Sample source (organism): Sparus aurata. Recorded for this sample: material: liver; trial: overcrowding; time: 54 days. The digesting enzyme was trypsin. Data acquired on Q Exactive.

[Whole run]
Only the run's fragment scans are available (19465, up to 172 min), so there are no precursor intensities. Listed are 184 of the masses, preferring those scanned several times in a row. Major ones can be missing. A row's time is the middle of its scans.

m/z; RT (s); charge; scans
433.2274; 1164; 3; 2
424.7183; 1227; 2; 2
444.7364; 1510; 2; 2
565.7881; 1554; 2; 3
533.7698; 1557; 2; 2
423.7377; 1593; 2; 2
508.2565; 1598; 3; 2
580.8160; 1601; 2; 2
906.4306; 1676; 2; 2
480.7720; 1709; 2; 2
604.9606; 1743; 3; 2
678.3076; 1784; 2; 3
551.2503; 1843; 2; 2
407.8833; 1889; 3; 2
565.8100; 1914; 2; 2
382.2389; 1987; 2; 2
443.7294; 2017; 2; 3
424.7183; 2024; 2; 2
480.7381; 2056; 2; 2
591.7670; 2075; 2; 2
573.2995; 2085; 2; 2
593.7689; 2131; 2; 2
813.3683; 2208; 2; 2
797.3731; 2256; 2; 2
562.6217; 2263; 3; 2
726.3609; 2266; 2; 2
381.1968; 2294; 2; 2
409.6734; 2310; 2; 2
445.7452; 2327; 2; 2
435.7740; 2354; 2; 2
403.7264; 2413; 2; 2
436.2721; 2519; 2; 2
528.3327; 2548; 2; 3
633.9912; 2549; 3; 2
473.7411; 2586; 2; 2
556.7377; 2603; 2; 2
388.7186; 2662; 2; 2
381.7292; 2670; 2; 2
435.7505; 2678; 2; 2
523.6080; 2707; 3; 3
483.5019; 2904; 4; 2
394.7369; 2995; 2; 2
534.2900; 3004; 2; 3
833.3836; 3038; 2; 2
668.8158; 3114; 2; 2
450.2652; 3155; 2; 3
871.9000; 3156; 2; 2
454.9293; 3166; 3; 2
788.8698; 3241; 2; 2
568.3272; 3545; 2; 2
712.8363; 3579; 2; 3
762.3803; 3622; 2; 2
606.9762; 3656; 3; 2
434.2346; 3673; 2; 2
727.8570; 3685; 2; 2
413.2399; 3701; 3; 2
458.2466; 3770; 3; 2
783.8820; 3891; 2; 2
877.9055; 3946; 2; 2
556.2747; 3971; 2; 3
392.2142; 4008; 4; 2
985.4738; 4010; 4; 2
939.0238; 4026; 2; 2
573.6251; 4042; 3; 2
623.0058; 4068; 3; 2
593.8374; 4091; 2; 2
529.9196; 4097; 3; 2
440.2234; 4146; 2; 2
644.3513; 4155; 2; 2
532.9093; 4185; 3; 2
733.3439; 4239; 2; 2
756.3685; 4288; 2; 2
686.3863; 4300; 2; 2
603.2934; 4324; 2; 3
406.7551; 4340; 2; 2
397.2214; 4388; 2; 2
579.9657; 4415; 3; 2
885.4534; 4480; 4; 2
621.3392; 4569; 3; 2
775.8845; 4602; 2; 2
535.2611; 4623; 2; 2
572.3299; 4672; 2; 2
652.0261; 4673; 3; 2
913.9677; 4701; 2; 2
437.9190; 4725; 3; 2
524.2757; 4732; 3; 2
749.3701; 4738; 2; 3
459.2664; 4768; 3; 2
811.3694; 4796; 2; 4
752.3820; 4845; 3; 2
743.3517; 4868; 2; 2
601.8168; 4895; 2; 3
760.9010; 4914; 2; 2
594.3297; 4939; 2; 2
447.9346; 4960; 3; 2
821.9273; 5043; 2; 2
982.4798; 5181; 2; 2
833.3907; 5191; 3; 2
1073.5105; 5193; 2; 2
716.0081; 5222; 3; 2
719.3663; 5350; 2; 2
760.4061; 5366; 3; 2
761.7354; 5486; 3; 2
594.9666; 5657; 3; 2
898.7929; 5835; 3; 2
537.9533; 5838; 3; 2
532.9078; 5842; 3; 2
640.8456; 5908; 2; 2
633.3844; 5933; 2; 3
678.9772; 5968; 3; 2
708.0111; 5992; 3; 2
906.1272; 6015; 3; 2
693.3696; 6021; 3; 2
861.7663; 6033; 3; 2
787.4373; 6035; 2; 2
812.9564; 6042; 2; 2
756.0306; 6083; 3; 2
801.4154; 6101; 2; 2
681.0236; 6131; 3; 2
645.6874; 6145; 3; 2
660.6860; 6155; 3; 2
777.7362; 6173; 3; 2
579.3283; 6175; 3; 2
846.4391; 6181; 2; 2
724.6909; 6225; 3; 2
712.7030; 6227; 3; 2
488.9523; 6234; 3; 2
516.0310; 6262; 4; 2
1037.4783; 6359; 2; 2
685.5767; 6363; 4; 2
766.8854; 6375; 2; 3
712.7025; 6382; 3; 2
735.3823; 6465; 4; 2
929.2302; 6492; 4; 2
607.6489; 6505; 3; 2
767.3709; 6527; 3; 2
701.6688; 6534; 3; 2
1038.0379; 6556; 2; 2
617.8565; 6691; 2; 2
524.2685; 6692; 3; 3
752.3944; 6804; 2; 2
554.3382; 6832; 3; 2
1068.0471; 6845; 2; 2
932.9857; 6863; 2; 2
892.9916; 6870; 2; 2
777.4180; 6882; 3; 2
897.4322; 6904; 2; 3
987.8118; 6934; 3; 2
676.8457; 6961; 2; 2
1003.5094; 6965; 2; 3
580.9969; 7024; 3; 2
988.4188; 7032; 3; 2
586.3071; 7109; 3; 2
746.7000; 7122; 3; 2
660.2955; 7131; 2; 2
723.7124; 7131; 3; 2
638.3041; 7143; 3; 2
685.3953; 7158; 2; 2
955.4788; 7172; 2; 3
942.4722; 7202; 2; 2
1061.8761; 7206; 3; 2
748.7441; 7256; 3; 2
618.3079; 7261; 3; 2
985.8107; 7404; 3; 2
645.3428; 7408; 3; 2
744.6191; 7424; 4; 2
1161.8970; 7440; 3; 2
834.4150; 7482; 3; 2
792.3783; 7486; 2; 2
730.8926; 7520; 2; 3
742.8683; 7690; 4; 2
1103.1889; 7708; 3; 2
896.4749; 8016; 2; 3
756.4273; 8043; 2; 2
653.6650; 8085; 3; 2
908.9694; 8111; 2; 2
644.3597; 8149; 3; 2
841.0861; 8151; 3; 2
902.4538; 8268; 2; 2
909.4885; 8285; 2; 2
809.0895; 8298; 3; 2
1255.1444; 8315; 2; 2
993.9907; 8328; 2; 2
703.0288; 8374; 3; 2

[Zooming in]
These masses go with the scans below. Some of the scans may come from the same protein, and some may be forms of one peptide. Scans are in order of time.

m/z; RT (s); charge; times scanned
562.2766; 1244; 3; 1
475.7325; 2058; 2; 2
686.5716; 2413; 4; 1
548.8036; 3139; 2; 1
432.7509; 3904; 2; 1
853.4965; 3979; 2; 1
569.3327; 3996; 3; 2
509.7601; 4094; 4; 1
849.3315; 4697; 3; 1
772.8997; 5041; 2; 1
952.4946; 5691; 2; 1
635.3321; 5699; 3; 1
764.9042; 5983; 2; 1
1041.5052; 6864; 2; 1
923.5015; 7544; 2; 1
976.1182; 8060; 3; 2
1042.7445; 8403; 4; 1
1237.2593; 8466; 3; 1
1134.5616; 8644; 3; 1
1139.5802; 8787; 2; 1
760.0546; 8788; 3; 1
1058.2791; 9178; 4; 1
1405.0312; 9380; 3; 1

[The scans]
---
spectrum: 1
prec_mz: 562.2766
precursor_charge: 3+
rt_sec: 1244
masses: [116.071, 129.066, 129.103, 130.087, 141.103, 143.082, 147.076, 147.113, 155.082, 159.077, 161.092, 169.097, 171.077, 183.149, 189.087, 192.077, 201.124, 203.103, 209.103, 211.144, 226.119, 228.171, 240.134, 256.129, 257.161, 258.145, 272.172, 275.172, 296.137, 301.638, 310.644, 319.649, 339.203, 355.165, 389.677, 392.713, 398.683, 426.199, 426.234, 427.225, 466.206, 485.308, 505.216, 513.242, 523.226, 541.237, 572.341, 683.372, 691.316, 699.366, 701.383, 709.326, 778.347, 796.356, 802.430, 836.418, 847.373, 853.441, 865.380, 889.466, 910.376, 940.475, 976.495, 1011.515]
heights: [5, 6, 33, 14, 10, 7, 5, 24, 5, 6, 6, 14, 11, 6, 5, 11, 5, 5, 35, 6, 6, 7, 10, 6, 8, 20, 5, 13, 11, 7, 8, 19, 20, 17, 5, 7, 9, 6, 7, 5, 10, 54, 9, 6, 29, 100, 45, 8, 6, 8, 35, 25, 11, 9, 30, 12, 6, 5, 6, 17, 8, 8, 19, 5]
Sequence: AHSSTGPASSTESPLQK [0.99]
Peaks accounted for:
- y1-H2O, 129.103
- y1-NH3, 130.087
- PA-CO internal, 141.103
- y1, 147.113
- GP internal, 155.082
- TG internal, 159.077
- ST-CO internal, 161.092
- PA internal, 169.097
- ST-H2O internal, 171.077
- PL-CO internal, 183.149
- ST internal, 189.087
- b2, 209.103
- PL internal, 211.144
- GPA internal, 226.119
- TGP internal, 256.129
- y2-H2O, 257.161
- y2-NH3, 258.145
- y2, 275.172
- b3, 296.137
- b7-H2O^2, 310.644
- b7^2, 319.649
- PLQ internal, 339.203
- b8^2, 355.165
- b9-H2O^2, 389.677
- y7-H2O^2, 392.713
- b9^2, 398.683
- SPLQ internal, 426.234
- b5-H2O, 466.206
- y4, 485.308
- a6, 513.242
- b6-H2O, 523.226
- b6, 541.237
- y5, 572.341
- y6-H2O, 683.372
- b8-H2O, 691.316
- y6, 701.383
- b8, 709.326
- b9-H2O, 778.347
- b9, 796.356
- y7, 802.430
- b10-H2O, 865.380
- y8, 889.466
- y9, 976.495

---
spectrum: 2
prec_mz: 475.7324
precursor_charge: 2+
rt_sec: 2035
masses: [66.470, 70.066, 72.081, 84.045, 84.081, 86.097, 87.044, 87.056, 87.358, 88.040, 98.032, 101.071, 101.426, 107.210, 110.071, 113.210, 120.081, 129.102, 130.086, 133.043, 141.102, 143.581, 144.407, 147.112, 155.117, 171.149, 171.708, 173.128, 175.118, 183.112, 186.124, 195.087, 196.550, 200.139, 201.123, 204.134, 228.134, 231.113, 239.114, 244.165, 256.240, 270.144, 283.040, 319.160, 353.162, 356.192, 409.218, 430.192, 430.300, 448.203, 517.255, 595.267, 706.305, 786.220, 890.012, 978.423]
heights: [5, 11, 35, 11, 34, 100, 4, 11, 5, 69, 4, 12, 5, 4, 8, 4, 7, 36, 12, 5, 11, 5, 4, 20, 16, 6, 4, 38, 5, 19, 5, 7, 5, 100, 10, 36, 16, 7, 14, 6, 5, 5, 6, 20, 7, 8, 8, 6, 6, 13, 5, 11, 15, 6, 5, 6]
Sequence: NLQFEDGK [0.99]
Peaks accounted for:
- imm(E-H2O), 84.045
- imm(K-NH3), 84.081
- imm(L/I), 86.097
- a1, 87.056
- imm(D), 88.040
- imm(Q), 101.071
- imm(F), 120.081
- y1-H2O, 129.102
- y1-NH3, 130.086
- y1, 147.112
- y2-H2O, 186.124
- a2, 200.139
- y2, 204.134
- b2, 228.134
- y3, 319.160
- y6-H2O^2, 353.162
- b3, 356.192
- y4-H2O, 430.192
- y4, 448.203
- y5, 595.267
- y6-NH3, 706.305

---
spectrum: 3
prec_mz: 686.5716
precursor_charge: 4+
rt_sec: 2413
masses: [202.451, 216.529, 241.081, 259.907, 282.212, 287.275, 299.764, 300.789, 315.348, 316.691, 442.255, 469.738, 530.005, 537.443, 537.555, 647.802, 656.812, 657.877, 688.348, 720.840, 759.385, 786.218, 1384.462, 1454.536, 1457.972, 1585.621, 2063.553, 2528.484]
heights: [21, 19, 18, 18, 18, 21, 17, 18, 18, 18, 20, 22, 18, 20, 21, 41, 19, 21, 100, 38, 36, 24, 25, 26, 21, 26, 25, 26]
Sequence: DESIRVTHESSAQEGQTEAPSLDEK [0.60]
Peaks accounted for:
- b8^2, 469.738
- b12-H2O^2, 647.802
- b12^2, 656.812
- y6, 688.348
- b13^2, 720.840
- y7, 759.385

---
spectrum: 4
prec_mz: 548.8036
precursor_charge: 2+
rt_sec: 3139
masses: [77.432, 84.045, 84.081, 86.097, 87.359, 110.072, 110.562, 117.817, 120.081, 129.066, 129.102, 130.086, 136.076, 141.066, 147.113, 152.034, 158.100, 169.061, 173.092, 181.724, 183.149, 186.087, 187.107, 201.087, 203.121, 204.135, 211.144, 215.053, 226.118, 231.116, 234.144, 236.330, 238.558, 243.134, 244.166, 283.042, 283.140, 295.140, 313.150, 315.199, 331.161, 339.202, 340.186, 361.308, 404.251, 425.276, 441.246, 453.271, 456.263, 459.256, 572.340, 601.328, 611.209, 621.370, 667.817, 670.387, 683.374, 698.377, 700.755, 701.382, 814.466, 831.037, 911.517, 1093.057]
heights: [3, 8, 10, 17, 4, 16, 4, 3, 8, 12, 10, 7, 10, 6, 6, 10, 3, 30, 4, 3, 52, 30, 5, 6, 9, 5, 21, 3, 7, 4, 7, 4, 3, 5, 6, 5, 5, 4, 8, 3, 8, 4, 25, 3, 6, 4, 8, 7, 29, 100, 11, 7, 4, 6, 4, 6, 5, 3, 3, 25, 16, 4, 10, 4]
Sequence: GQPLEIPGASK [0.99]
Peaks accounted for:
- imm(E-H2O), 84.045
- imm(K-NH3), 84.081
- imm(L/I), 86.097
- GA internal, 129.066
- y1-H2O, 129.102
- y1-NH3, 130.086
- y1, 147.113
- b2-NH3, 169.061
- PL-CO internal, 183.149
- b2, 186.087
- PL internal, 211.144
- QP internal, 226.118
- y2, 234.144
- LE internal, 243.134
- b3, 283.140
- PGAS internal, 313.150
- QPL internal, 339.202
- PLE internal, 340.186
- y5-H2O, 441.246
- PLEI internal, 453.271
- y9^2, 456.263
- y5, 459.256
- y6, 572.340
- y7-H2O, 683.374
- y7, 701.382
- y8, 814.466
- y9, 911.517

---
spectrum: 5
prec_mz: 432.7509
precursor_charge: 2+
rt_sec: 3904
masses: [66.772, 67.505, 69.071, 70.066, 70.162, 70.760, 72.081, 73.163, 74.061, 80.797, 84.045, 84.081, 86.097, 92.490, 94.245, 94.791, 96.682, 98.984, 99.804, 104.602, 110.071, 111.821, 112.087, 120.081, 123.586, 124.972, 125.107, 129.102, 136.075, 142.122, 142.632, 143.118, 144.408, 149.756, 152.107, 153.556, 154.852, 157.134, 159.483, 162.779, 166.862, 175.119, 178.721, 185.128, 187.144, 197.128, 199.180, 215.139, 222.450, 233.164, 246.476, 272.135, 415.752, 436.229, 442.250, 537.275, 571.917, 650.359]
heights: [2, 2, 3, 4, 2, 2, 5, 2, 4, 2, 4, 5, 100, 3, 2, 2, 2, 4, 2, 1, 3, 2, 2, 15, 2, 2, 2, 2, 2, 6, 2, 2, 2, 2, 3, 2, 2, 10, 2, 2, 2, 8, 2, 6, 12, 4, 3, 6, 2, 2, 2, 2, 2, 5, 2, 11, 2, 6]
Sequence: LTLTFNR [0.95]
Peaks accounted for:
- imm(T), 74.061
- imm(L/I), 86.097
- imm(R-NH3), 112.087
- imm(F), 120.081
- y1, 175.119
- a2, 187.144
- b2-H2O, 197.128
- b2, 215.139
- y2-NH3, 272.135
- y3, 436.229
- y4, 537.275
- y5, 650.359

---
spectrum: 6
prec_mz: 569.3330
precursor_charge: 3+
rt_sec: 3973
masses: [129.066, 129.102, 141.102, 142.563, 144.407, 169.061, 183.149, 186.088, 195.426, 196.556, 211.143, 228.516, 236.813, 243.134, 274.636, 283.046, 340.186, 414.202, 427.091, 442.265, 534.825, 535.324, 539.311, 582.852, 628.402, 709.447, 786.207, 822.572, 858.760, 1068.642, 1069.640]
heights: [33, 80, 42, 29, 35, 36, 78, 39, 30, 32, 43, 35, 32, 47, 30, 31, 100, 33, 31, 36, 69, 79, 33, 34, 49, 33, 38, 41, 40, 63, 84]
Sequence: GQPLEIPGASKPGIITK [0.60]
Peaks accounted for:
- y1-H2O, 129.102
- b2-NH3, 169.061
- b2, 186.088
- PLE internal, 340.186
- y11^2, 534.825
- y11^2 iso1, 535.324
- y12-NH3^2, 582.852
- y6, 628.402
- y11, 1068.642

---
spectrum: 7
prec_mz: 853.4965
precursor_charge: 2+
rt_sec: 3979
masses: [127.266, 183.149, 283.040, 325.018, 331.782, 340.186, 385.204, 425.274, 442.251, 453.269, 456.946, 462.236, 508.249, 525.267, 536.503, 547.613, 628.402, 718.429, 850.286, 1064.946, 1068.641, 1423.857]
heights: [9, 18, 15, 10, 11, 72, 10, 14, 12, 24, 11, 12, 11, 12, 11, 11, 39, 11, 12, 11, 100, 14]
Sequence: GQPLEIPGASKPGIITK [0.90]
Peaks accounted for:
- PLE internal, 340.186
- PLEI internal, 453.269
- b5-NH3, 508.249
- b5, 525.267
- y6, 628.402
- y11, 1068.641
- y14, 1423.857

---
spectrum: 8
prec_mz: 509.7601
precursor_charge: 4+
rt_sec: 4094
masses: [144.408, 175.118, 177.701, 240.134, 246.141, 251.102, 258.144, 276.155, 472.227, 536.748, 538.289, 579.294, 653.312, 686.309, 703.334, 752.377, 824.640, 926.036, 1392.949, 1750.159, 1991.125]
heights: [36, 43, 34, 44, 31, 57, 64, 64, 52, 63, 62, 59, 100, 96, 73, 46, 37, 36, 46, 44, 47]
Sequence: LRGEDDKEELVVDYVEK [0.90]
Peaks accounted for:
- y2-H2O, 258.144
- y2, 276.155
- b8^2, 472.227
- b9^2, 536.748
- y4, 538.289
- y5, 653.312
- b6, 686.309
- y6, 752.377

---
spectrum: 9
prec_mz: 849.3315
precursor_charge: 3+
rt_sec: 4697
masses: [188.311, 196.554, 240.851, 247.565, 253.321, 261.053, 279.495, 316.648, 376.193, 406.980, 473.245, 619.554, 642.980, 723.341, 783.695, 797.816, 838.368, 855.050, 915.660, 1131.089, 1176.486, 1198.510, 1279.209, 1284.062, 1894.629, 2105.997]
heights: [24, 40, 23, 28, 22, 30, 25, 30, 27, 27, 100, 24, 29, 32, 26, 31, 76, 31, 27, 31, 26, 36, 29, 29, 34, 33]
Sequence: YSDNMSGGGYDNSSSWDSYPSGGR [0.60]
Peaks accounted for:
- y4, 376.193
- y5, 473.245
- y7, 723.341
- y8, 838.368
- y11, 1198.510

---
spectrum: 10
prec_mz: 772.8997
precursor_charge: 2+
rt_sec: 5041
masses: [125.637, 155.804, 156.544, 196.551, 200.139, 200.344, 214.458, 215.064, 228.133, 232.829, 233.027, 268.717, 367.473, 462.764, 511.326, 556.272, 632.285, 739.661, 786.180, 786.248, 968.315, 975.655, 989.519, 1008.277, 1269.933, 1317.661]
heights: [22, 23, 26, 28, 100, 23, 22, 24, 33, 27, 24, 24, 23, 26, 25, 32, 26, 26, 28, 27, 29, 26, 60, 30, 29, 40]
Sequence: NIDNVSLTDVANAAK [0.60]
Peaks accounted for:
- a2, 200.139
- b2, 228.133
- b5, 556.272
- y10, 989.519
- y13, 1317.661

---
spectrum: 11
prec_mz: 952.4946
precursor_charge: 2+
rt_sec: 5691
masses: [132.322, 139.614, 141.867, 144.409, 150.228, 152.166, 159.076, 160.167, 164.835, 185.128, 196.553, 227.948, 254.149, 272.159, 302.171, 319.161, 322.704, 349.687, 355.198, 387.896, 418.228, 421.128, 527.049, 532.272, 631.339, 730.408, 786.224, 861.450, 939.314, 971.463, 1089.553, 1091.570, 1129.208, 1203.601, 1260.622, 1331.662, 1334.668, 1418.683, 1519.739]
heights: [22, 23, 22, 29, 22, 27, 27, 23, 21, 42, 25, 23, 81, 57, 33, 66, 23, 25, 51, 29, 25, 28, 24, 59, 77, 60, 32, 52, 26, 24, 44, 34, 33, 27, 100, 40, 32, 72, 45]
Sequence: IASLTSAGNEVMVVNVGDK [0.99]
Peaks accounted for:
- AS internal, 159.076
- b2, 185.128
- b3-H2O, 254.149
- b3, 272.159
- SLT internal, 302.171
- y3, 319.161
- y4, 418.228
- y5, 532.272
- y6, 631.339
- y7, 730.408
- y8, 861.450
- y10, 1089.553
- y11, 1203.601
- y12, 1260.622
- y13, 1331.662
- y14, 1418.683
- y15, 1519.739

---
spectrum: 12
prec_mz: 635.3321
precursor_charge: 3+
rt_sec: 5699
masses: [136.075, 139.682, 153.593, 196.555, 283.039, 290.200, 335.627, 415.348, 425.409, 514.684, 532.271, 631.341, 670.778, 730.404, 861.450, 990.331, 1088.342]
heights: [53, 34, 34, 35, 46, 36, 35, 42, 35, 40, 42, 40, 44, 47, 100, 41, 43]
The same neutral mass as scan 11, at another charge and at about the same time. Shared peaks include that scan's y5, y6, y7 and y8.
Sequence: IASLTSAGNEVMVVNVGDK [0.60]
Peaks accounted for:
- y5, 532.271
- y6, 631.341
- y7, 730.404
- y8, 861.450

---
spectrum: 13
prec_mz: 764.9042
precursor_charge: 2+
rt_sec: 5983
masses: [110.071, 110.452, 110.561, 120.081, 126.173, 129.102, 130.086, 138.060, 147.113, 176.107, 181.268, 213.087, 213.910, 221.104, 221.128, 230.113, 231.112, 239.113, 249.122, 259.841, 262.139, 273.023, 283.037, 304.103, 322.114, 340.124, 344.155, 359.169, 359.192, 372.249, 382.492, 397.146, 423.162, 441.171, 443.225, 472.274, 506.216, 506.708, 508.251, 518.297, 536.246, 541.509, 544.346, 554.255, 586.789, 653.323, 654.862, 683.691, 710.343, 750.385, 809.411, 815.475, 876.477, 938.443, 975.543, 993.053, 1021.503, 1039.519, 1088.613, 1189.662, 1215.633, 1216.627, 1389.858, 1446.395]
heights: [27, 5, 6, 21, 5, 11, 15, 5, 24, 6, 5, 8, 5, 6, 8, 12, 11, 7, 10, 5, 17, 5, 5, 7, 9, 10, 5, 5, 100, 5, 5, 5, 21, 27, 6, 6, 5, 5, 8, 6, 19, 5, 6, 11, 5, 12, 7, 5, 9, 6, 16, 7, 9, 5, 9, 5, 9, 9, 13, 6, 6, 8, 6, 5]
Sequence: DSHTIVGVFTIPDK [0.99]
Peaks accounted for:
- imm(H), 110.071
- imm(F), 120.081
- y1-H2O, 129.102
- y1-NH3, 130.086
- y1, 147.113
- PD internal, 213.087
- HT-H2O internal, 221.104
- FT-CO internal, 221.128
- FT-H2O internal, 231.112
- HT internal, 239.113
- FT internal, 249.122
- y2, 262.139
- b3-H2O, 322.114
- b3, 340.124
- y3, 359.192
- b4-H2O, 423.162
- b4, 441.171
- y4, 472.274
- b5-H2O, 536.246
- b5, 554.255
- b6, 653.323
- y12-H2O^2, 654.862
- b7, 710.343
- b8, 809.411
- y8, 876.477
- y9, 975.543
- b10-H2O, 1039.519

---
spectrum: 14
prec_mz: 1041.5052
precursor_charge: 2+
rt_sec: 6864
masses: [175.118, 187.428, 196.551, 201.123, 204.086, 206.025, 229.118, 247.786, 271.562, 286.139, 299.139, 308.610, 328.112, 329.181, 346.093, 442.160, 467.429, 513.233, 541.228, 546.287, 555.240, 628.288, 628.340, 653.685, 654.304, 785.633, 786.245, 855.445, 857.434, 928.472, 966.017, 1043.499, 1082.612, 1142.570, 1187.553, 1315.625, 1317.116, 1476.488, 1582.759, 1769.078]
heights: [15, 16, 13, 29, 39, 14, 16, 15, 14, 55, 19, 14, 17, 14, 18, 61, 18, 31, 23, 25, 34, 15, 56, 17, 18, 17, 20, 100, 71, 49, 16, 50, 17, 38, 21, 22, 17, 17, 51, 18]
Sequence: YYDVIIQSLDEDPAAQNK [0.90]
Peaks accounted for:
- a2, 299.139
- b3, 442.160
- a4, 513.233
- b4, 541.228
- y6, 628.340
- y11, 1187.553
Probably co-isolated: DLGVNPDDLVDAPDVAQEAK (2+, m/z 1041.01): b2 229.118, b3 286.139, y5 546.287, y8 857.434, y9 928.472, y10 1043.499, y11 1142.570, y15 1582.759

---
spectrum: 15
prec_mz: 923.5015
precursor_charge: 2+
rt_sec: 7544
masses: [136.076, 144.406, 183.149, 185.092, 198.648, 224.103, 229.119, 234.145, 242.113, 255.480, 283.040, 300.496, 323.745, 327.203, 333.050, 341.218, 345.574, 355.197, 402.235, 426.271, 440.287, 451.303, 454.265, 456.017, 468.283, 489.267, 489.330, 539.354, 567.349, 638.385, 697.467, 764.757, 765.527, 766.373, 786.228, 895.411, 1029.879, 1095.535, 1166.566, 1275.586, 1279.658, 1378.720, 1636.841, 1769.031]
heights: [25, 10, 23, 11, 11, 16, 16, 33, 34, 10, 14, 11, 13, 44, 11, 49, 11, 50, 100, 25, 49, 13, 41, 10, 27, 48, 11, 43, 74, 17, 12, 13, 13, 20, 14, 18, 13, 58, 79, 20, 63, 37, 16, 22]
Sequence: LPSGLVIASLENYSPASK [0.99]
Peaks accounted for:
- imm(Y), 136.076
- a2, 183.149
- PS internal, 185.092
- PSG-H2O internal, 224.103
- y2, 234.145
- PSG internal, 242.113
- a4, 327.203
- b4, 355.197
- y4, 402.235
- a5, 440.287
- PSGLV internal, 454.265
- b5, 468.283
- y5, 489.267
- a6, 539.354
- b6, 567.349
- y7, 766.373
- y8, 895.411
- y10, 1095.535
- y11, 1166.566
- y12, 1279.658
- y13, 1378.720

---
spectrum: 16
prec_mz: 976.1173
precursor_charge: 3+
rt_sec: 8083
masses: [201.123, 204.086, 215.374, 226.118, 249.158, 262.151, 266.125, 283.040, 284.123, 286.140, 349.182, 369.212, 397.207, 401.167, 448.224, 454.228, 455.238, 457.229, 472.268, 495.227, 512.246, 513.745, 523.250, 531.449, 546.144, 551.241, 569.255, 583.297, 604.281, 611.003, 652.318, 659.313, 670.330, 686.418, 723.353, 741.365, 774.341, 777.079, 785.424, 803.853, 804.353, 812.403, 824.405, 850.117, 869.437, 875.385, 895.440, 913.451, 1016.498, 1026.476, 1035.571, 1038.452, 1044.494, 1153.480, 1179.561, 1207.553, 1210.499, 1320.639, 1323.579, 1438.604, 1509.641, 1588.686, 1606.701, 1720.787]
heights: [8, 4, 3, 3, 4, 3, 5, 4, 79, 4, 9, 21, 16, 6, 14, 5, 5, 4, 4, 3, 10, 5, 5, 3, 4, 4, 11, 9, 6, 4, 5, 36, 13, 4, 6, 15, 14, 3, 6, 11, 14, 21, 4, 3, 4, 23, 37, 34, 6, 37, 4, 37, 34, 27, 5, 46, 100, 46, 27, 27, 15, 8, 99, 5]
Sequence: AFVHQSAATMYLPADIGDYTDFYSSR [0.99]
Peaks accounted for:
- y2, 262.151
- HQ internal, 266.125
- PAD internal, 284.123
- DIG internal, 286.140
- y3, 349.182
- LPAD internal, 397.207
- DIGD internal, 401.167
- b9-H2O^2, 448.224
- PADIG internal, 454.228
- b4, 455.238
- b9^2, 457.229
- y4, 512.246
- b10-H2O^2, 513.745
- PADIGD internal, 569.255
- b5, 583.297
- b11^2, 604.281
- b6-H2O, 652.318
- y5, 659.313
- b6, 670.330
- b7-H2O, 723.353
- b7, 741.365
- y6, 774.341
- y14^2, 803.853
- y14^2 iso1, 804.353
- b8, 812.403
- y7, 875.385
- b9-H2O, 895.440
- b9, 913.451
- a10, 1016.498
- b19^2, 1026.476
- y8, 1038.452
- b10, 1044.494
- y9, 1153.480
- a11, 1179.561
- b11, 1207.553
- y10, 1210.499
- b12, 1320.639
- y11, 1323.579
- y12, 1438.604
- y13, 1509.641
- y14-H2O, 1588.686
- y14, 1606.701

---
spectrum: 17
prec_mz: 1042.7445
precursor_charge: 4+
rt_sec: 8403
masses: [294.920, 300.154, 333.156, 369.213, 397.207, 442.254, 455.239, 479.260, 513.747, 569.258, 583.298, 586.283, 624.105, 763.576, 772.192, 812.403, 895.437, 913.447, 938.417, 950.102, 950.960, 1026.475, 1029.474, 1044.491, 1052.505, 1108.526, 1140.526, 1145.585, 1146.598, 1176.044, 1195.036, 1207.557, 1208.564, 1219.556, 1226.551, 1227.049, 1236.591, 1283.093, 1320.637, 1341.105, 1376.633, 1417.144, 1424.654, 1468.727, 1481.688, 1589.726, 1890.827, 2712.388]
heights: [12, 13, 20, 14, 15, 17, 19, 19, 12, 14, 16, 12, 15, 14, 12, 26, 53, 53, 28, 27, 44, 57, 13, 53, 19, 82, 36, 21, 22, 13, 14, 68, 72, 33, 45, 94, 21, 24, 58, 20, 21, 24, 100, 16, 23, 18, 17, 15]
Compared with scan 16, the neutral mass is about 1241.62 Da heavier. Recurring here: scan 16's b4, b5, b8, b9, b10, b11, b12 and b19^2. Shifted by that mass, divided by the ion's charge: scan 16's y14^2 to 1424.654 (y25^2 here).
Sequence: AFVHQSAATMYLPADIGDYTDFYSSRDHATNVGIMFR [0.90]
Peaks accounted for:
- ADI internal, 300.154
- LPAD internal, 397.207
- b4, 455.239
- b10-H2O^2, 513.747
- PADIGD internal, 569.258
- b5, 583.298
- b8, 812.403
- b9-H2O, 895.437
- b9, 913.447
- y25^3, 950.102
- y16^2, 950.960
- b19^2, 1026.475
- b10, 1044.491
- y19^2, 1140.526
- y10, 1145.585
- y10 iso1, 1146.598
- b11, 1207.557
- b11 iso1, 1208.564
- y21^2, 1226.551
- y21^2 iso1, 1227.049
- y22^2, 1283.093
- b12, 1320.637
- y25^2, 1424.654

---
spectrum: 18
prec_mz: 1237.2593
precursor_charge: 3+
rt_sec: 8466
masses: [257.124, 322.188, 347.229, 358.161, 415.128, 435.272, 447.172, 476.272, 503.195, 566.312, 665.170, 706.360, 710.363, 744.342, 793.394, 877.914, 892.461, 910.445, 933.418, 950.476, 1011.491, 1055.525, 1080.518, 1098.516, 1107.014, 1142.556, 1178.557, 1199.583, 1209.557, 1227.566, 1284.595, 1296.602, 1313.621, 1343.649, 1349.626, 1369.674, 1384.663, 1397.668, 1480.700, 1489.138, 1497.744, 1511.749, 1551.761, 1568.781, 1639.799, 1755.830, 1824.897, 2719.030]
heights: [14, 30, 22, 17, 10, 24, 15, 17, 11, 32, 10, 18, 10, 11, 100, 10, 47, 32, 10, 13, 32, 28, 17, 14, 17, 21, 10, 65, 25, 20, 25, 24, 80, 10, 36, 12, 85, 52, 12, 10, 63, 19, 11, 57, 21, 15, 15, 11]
Sequence: AHILMSQETSEGLLEDMGAQALANGSYVSTEEISK [0.99]
Peaks accounted for:
- GAQ internal, 257.124
- b3, 322.188
- y3, 347.229
- LED internal, 358.161
- b4, 435.272
- ETSE internal, 447.172
- y4, 476.272
- b5, 566.312
- y6, 706.360
- y7, 793.394
- b16^2, 877.914
- y8, 892.461
- b8, 910.445
- b9, 1011.491
- y9, 1055.525
- b10-H2O, 1080.518
- b10, 1098.516
- b21^2, 1107.014
- y10, 1142.556
- y11, 1199.583
- b11-H2O, 1209.557
- b11, 1227.566
- b12, 1284.595
- y12-NH3, 1296.602
- y12, 1313.621
- a13, 1369.674
- y13, 1384.663
- b13, 1397.668
- y14, 1497.744
- y15-NH3, 1551.761
- y15, 1568.781
- b15, 1639.799
- y18, 1824.897

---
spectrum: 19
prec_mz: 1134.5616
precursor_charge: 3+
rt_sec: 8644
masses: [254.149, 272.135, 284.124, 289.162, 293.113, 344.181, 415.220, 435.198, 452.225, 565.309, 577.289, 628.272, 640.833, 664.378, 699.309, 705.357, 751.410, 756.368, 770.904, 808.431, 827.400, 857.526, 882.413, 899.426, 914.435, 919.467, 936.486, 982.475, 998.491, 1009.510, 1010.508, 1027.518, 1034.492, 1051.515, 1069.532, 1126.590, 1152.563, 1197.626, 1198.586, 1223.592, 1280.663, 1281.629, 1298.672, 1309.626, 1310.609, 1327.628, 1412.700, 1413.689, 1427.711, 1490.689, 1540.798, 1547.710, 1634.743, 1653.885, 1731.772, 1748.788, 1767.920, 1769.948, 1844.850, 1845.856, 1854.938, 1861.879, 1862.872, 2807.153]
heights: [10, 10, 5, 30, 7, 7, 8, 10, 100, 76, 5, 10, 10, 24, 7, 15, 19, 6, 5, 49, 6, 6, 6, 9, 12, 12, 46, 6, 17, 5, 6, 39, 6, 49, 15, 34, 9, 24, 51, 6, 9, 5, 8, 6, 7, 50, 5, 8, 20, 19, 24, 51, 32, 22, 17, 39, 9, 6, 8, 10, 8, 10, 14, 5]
Sequence: KPPNFGDASIVATELLNSGYEFDQGSVIYNR [0.99]
Peaks accounted for:
- y2-NH3, 272.135
- y2, 289.162
- YE internal, 293.113
- TEL internal, 344.181
- ATEL internal, 415.220
- y3-NH3, 435.198
- y3, 452.225
- y4, 565.309
- PPNFGD internal, 628.272
- b13-H2O^2, 640.833
- y5, 664.378
- b14-H2O^2, 705.357
- y6, 751.410
- b7, 756.368
- b15^2, 770.904
- y7, 808.431
- b8, 827.400
- b9, 914.435
- y8-NH3, 919.467
- y8, 936.486
- b10-H2O, 1009.510
- b10-H2O iso1, 1010.508
- b10, 1027.518
- y9-NH3, 1034.492
- y9, 1051.515
- b11, 1126.590
- b12, 1197.626
- y10, 1198.586
- b13-H2O, 1280.663
- b13, 1298.672
- y11-H2O, 1309.626
- y11-NH3, 1310.609
- y11, 1327.628
- b14, 1427.711
- y12, 1490.689
- b15, 1540.798
- y13, 1547.710
- y14, 1634.743
- b16, 1653.885
- y15-NH3, 1731.772
- y15, 1748.788
- b17, 1767.920
- y16-NH3, 1844.850
- y16-NH3 iso1, 1845.856
- y16, 1861.879
- y16 iso1, 1862.872

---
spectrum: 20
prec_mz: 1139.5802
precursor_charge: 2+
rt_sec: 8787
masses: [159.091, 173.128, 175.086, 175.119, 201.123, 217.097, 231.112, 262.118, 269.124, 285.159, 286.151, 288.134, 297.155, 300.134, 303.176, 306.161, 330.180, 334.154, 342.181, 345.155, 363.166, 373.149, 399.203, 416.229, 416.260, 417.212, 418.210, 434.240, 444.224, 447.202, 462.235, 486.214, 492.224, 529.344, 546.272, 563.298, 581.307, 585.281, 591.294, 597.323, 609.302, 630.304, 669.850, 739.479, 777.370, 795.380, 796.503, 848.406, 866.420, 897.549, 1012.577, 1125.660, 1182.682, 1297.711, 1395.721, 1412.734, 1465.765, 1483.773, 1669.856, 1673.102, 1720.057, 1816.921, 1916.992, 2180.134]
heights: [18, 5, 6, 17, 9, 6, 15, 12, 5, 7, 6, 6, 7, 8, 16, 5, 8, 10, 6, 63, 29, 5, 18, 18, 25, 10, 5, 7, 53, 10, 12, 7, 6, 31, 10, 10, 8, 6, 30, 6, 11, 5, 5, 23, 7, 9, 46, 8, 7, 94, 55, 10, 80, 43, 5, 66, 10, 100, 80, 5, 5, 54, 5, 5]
Sequence: GGFTVFWADDGLDTGPILLQR [0.99]
Peaks accounted for:
- imm(W), 159.091
- TV-CO internal, 173.128
- y1, 175.119
- TV internal, 201.123
- b3, 262.118
- y2-NH3, 286.151
- y2, 303.176
- FW-CO internal, 306.161
- FW internal, 334.154
- b4-H2O, 345.155
- b4, 363.166
- WAD internal, 373.149
- y3, 416.260
- a5, 434.240
- b5-H2O, 444.224
- b5, 462.235
- y4, 529.344
- a6, 581.307
- b6-H2O, 591.294
- b6, 609.302
- y6, 739.479
- b7-H2O, 777.370
- b7, 795.380
- y7, 796.503
- b8-H2O, 848.406
- b8, 866.420
- y8, 897.549
- y9, 1012.577
- y10, 1125.660
- y11, 1182.682
- y12, 1297.711
- y13-NH3, 1395.721
- y13, 1412.734
- y14-H2O, 1465.765
- y14, 1483.773
- y15, 1669.856
- y16, 1816.921

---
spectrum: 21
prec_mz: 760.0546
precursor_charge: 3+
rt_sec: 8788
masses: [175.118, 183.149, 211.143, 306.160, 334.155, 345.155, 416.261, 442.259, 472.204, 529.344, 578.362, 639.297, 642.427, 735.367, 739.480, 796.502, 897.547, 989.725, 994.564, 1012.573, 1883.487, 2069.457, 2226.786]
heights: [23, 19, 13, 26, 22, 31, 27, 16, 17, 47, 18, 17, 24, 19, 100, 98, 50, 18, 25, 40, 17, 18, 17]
Same neutral mass as scan 20, in a different charge state and at about the same time. Recurring here: scan 20's y1, y3, y4, y6, y7, y8 and y9.
Sequence: GGFTVFWADDGLDTGPILLQR [0.90]
Peaks accounted for:
- y1, 175.118
- PI-CO internal, 183.149
- PI internal, 211.143
- FW-CO internal, 306.160
- FW internal, 334.155
- b4-H2O, 345.155
- y3, 416.261
- y4, 529.344
- y5, 642.427
- y6, 739.480
- y7, 796.502
- y8, 897.547
- y9-H2O, 994.564
- y9, 1012.573

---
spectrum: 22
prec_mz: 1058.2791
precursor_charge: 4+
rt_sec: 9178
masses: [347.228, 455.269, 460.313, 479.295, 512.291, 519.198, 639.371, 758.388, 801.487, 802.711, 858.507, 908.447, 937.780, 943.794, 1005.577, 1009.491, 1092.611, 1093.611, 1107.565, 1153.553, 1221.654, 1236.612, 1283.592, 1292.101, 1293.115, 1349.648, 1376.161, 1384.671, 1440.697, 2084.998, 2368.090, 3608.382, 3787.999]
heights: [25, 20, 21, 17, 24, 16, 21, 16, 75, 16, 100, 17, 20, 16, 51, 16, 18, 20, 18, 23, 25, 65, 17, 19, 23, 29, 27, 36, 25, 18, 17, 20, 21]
Sequence: QVQRPGFFFEPTVFTDVGDHMFIAIEESFGPIMIISK [0.90]
Peaks accounted for:
- y3, 347.228
- PIMI internal, 455.269
- y4, 460.313
- b4, 512.291
- b13-H2O^2, 758.388
- y7, 801.487
- y8, 858.507
- y9, 1005.577
- y10, 1092.611
- y10 iso1, 1093.611
- b9, 1107.565
- y11, 1221.654
- b10, 1236.612
- b22-NH3^2, 1283.592
- b22^2, 1292.101
- b25^2, 1440.697

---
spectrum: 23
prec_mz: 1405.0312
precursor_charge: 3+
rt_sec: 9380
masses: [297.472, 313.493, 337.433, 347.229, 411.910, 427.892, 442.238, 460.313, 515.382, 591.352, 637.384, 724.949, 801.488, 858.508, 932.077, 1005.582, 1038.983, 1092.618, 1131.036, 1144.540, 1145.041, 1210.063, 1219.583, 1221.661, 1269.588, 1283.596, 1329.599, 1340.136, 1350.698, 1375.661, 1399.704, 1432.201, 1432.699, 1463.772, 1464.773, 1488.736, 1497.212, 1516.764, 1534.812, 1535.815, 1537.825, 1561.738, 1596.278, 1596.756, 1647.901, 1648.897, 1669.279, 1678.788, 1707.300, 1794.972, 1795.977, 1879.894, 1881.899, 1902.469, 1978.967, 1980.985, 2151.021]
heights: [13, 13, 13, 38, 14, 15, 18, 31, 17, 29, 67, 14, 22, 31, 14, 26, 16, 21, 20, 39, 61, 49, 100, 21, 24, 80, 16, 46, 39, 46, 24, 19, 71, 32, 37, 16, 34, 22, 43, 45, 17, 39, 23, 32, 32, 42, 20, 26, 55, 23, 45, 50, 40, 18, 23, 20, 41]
Compared with scan 22, this peptide measures about 17.02 Da lighter. Recurring here: that scan's y3, y4, y7, y8, y9, y10 and y11. Shifted by that mass, divided by the ion's charge: scan 22's b10 to 1219.583, b22^2 to 1283.596, b25^2 to 1432.201.
Sequence: (pyro)-QVQRPGFFFEPTVFTDVGDHMFIAIEESFGPIMIISK [0.99]
Peaks accounted for:
- y3, 347.229
- y4, 460.313
- y5, 591.352
- y7, 801.488
- y8, 858.508
- y9, 1005.582
- y10, 1092.618
- b20^2, 1144.540
- b20^2 iso1, 1145.041
- b21^2, 1210.063
- b10, 1219.583
- y11, 1221.661
- b22^2, 1283.596
- b23^2, 1340.136
- y12, 1350.698
- b24^2, 1375.661
- b25^2, 1432.201
- y13, 1463.772
- y13 iso1, 1464.773
- y27-H2O^2, 1488.736
- b13, 1516.764
- y14, 1534.812
- y14 iso1, 1535.815
- y15, 1647.901
- y15 iso1, 1648.897
- b29-H2O^2, 1669.279
- y16, 1794.972
- y16 iso1, 1795.977
- b16, 1879.894
- b17, 1978.967
- b19, 2151.021

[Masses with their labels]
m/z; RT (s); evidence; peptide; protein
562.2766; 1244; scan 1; AHSSTGPASSTESPLQK; acin1b
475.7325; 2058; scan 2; NLQFEDGK; ALDH1L1
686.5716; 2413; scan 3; DESIRVTHESSAQEGQTEAPSLDEK (uncertain); UCHL3, if the peptide is right
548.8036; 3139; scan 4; GQPLEIPGASK; ALDH1L1
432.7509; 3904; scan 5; LTLTFNR; ATP5F1C
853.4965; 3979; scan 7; GQPLEIPGASKPGIITK; ALDH1L1
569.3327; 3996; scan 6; GQPLEIPGASKPGIITK (uncertain); ALDH1L1, if the peptide is right
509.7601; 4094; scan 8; LRGEDDKEELVVDYVEK; ALDH1L1
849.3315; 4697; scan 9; YSDNMSGGGYDNSSSWDSYPSGGR (uncertain); HNRNPK, if the peptide is right
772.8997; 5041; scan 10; NIDNVSLTDVANAAK (uncertain); UQCRC2, if the peptide is right
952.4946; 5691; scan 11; IASLTSAGNEVMVVNVGDK; ATP5F1C
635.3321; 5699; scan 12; IASLTSAGNEVMVVNVGDK (uncertain); ATP5F1C, if the peptide is right
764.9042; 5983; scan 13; DSHTIVGVFTIPDK; ALDH1L1
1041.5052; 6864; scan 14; YYDVIIQSLDEDPAAQNK; PLXNB2
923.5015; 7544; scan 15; LPSGLVIASLENYSPASK; UQCRC2
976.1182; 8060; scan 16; AFVHQSAATMYLPADIGDYTDFYSSR; FAH
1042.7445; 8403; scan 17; AFVHQSAATMYLPADIGDYTDFYSSRDHATNVGIMFR; FAH
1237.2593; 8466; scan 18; AHILMSQETSEGLLEDMGAQALANGSYVSTEEISK; UQCRC2
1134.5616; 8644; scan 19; KPPNFGDASIVATELLNSGYEFDQGSVIYNR; ATP5F1C
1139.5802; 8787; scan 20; GGFTVFWADDGLDTGPILLQR; ALDH1L1
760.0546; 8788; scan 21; GGFTVFWADDGLDTGPILLQR; ALDH1L1
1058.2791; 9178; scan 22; QVQRPGFFFEPTVFTDVGDHMFIAIEESFGPIMIISK; ALDH1L1
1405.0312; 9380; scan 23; (pyro)-QVQRPGFFFEPTVFTDVGDHMFIAIEESFGPIMIISK; ALDH1L1

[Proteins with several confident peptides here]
- Scans 2, 4, 7, 8, 13, 20, 21, 22 and 23: 7 peptides of Aldehyde dehydrogenase 1 family member L1 (ALDH1L1, A0A671UEE5). These scans cover residues 42-55, 150-170, 278-294, 311-318, 443-459 and 826-862 of its 950 residues. Scan 6 may belong here too.
- Scans 5, 11 and 19: 3 peptides of ATP synthase subunit gamma (ATP5F1C, A0A671XV82). These scans cover residues 114-132, 155-185 and 267-273 of its 294 residues. Scan 12 may belong here too.
- Scans 15 and 18: 2 peptides of Ubiquinol-cytochrome c reductase core protein 2b (UQCRC2, A0A671TUA6). These scans cover residues 43-60 and 385-419 of its 458 residues. Scan 10 may belong here too.
- Scans 16 and 17: 2 peptides of Fumarylacetoacetase (FAH, A0A671THB9). These scans cover residues 106-142 of its 418 residues.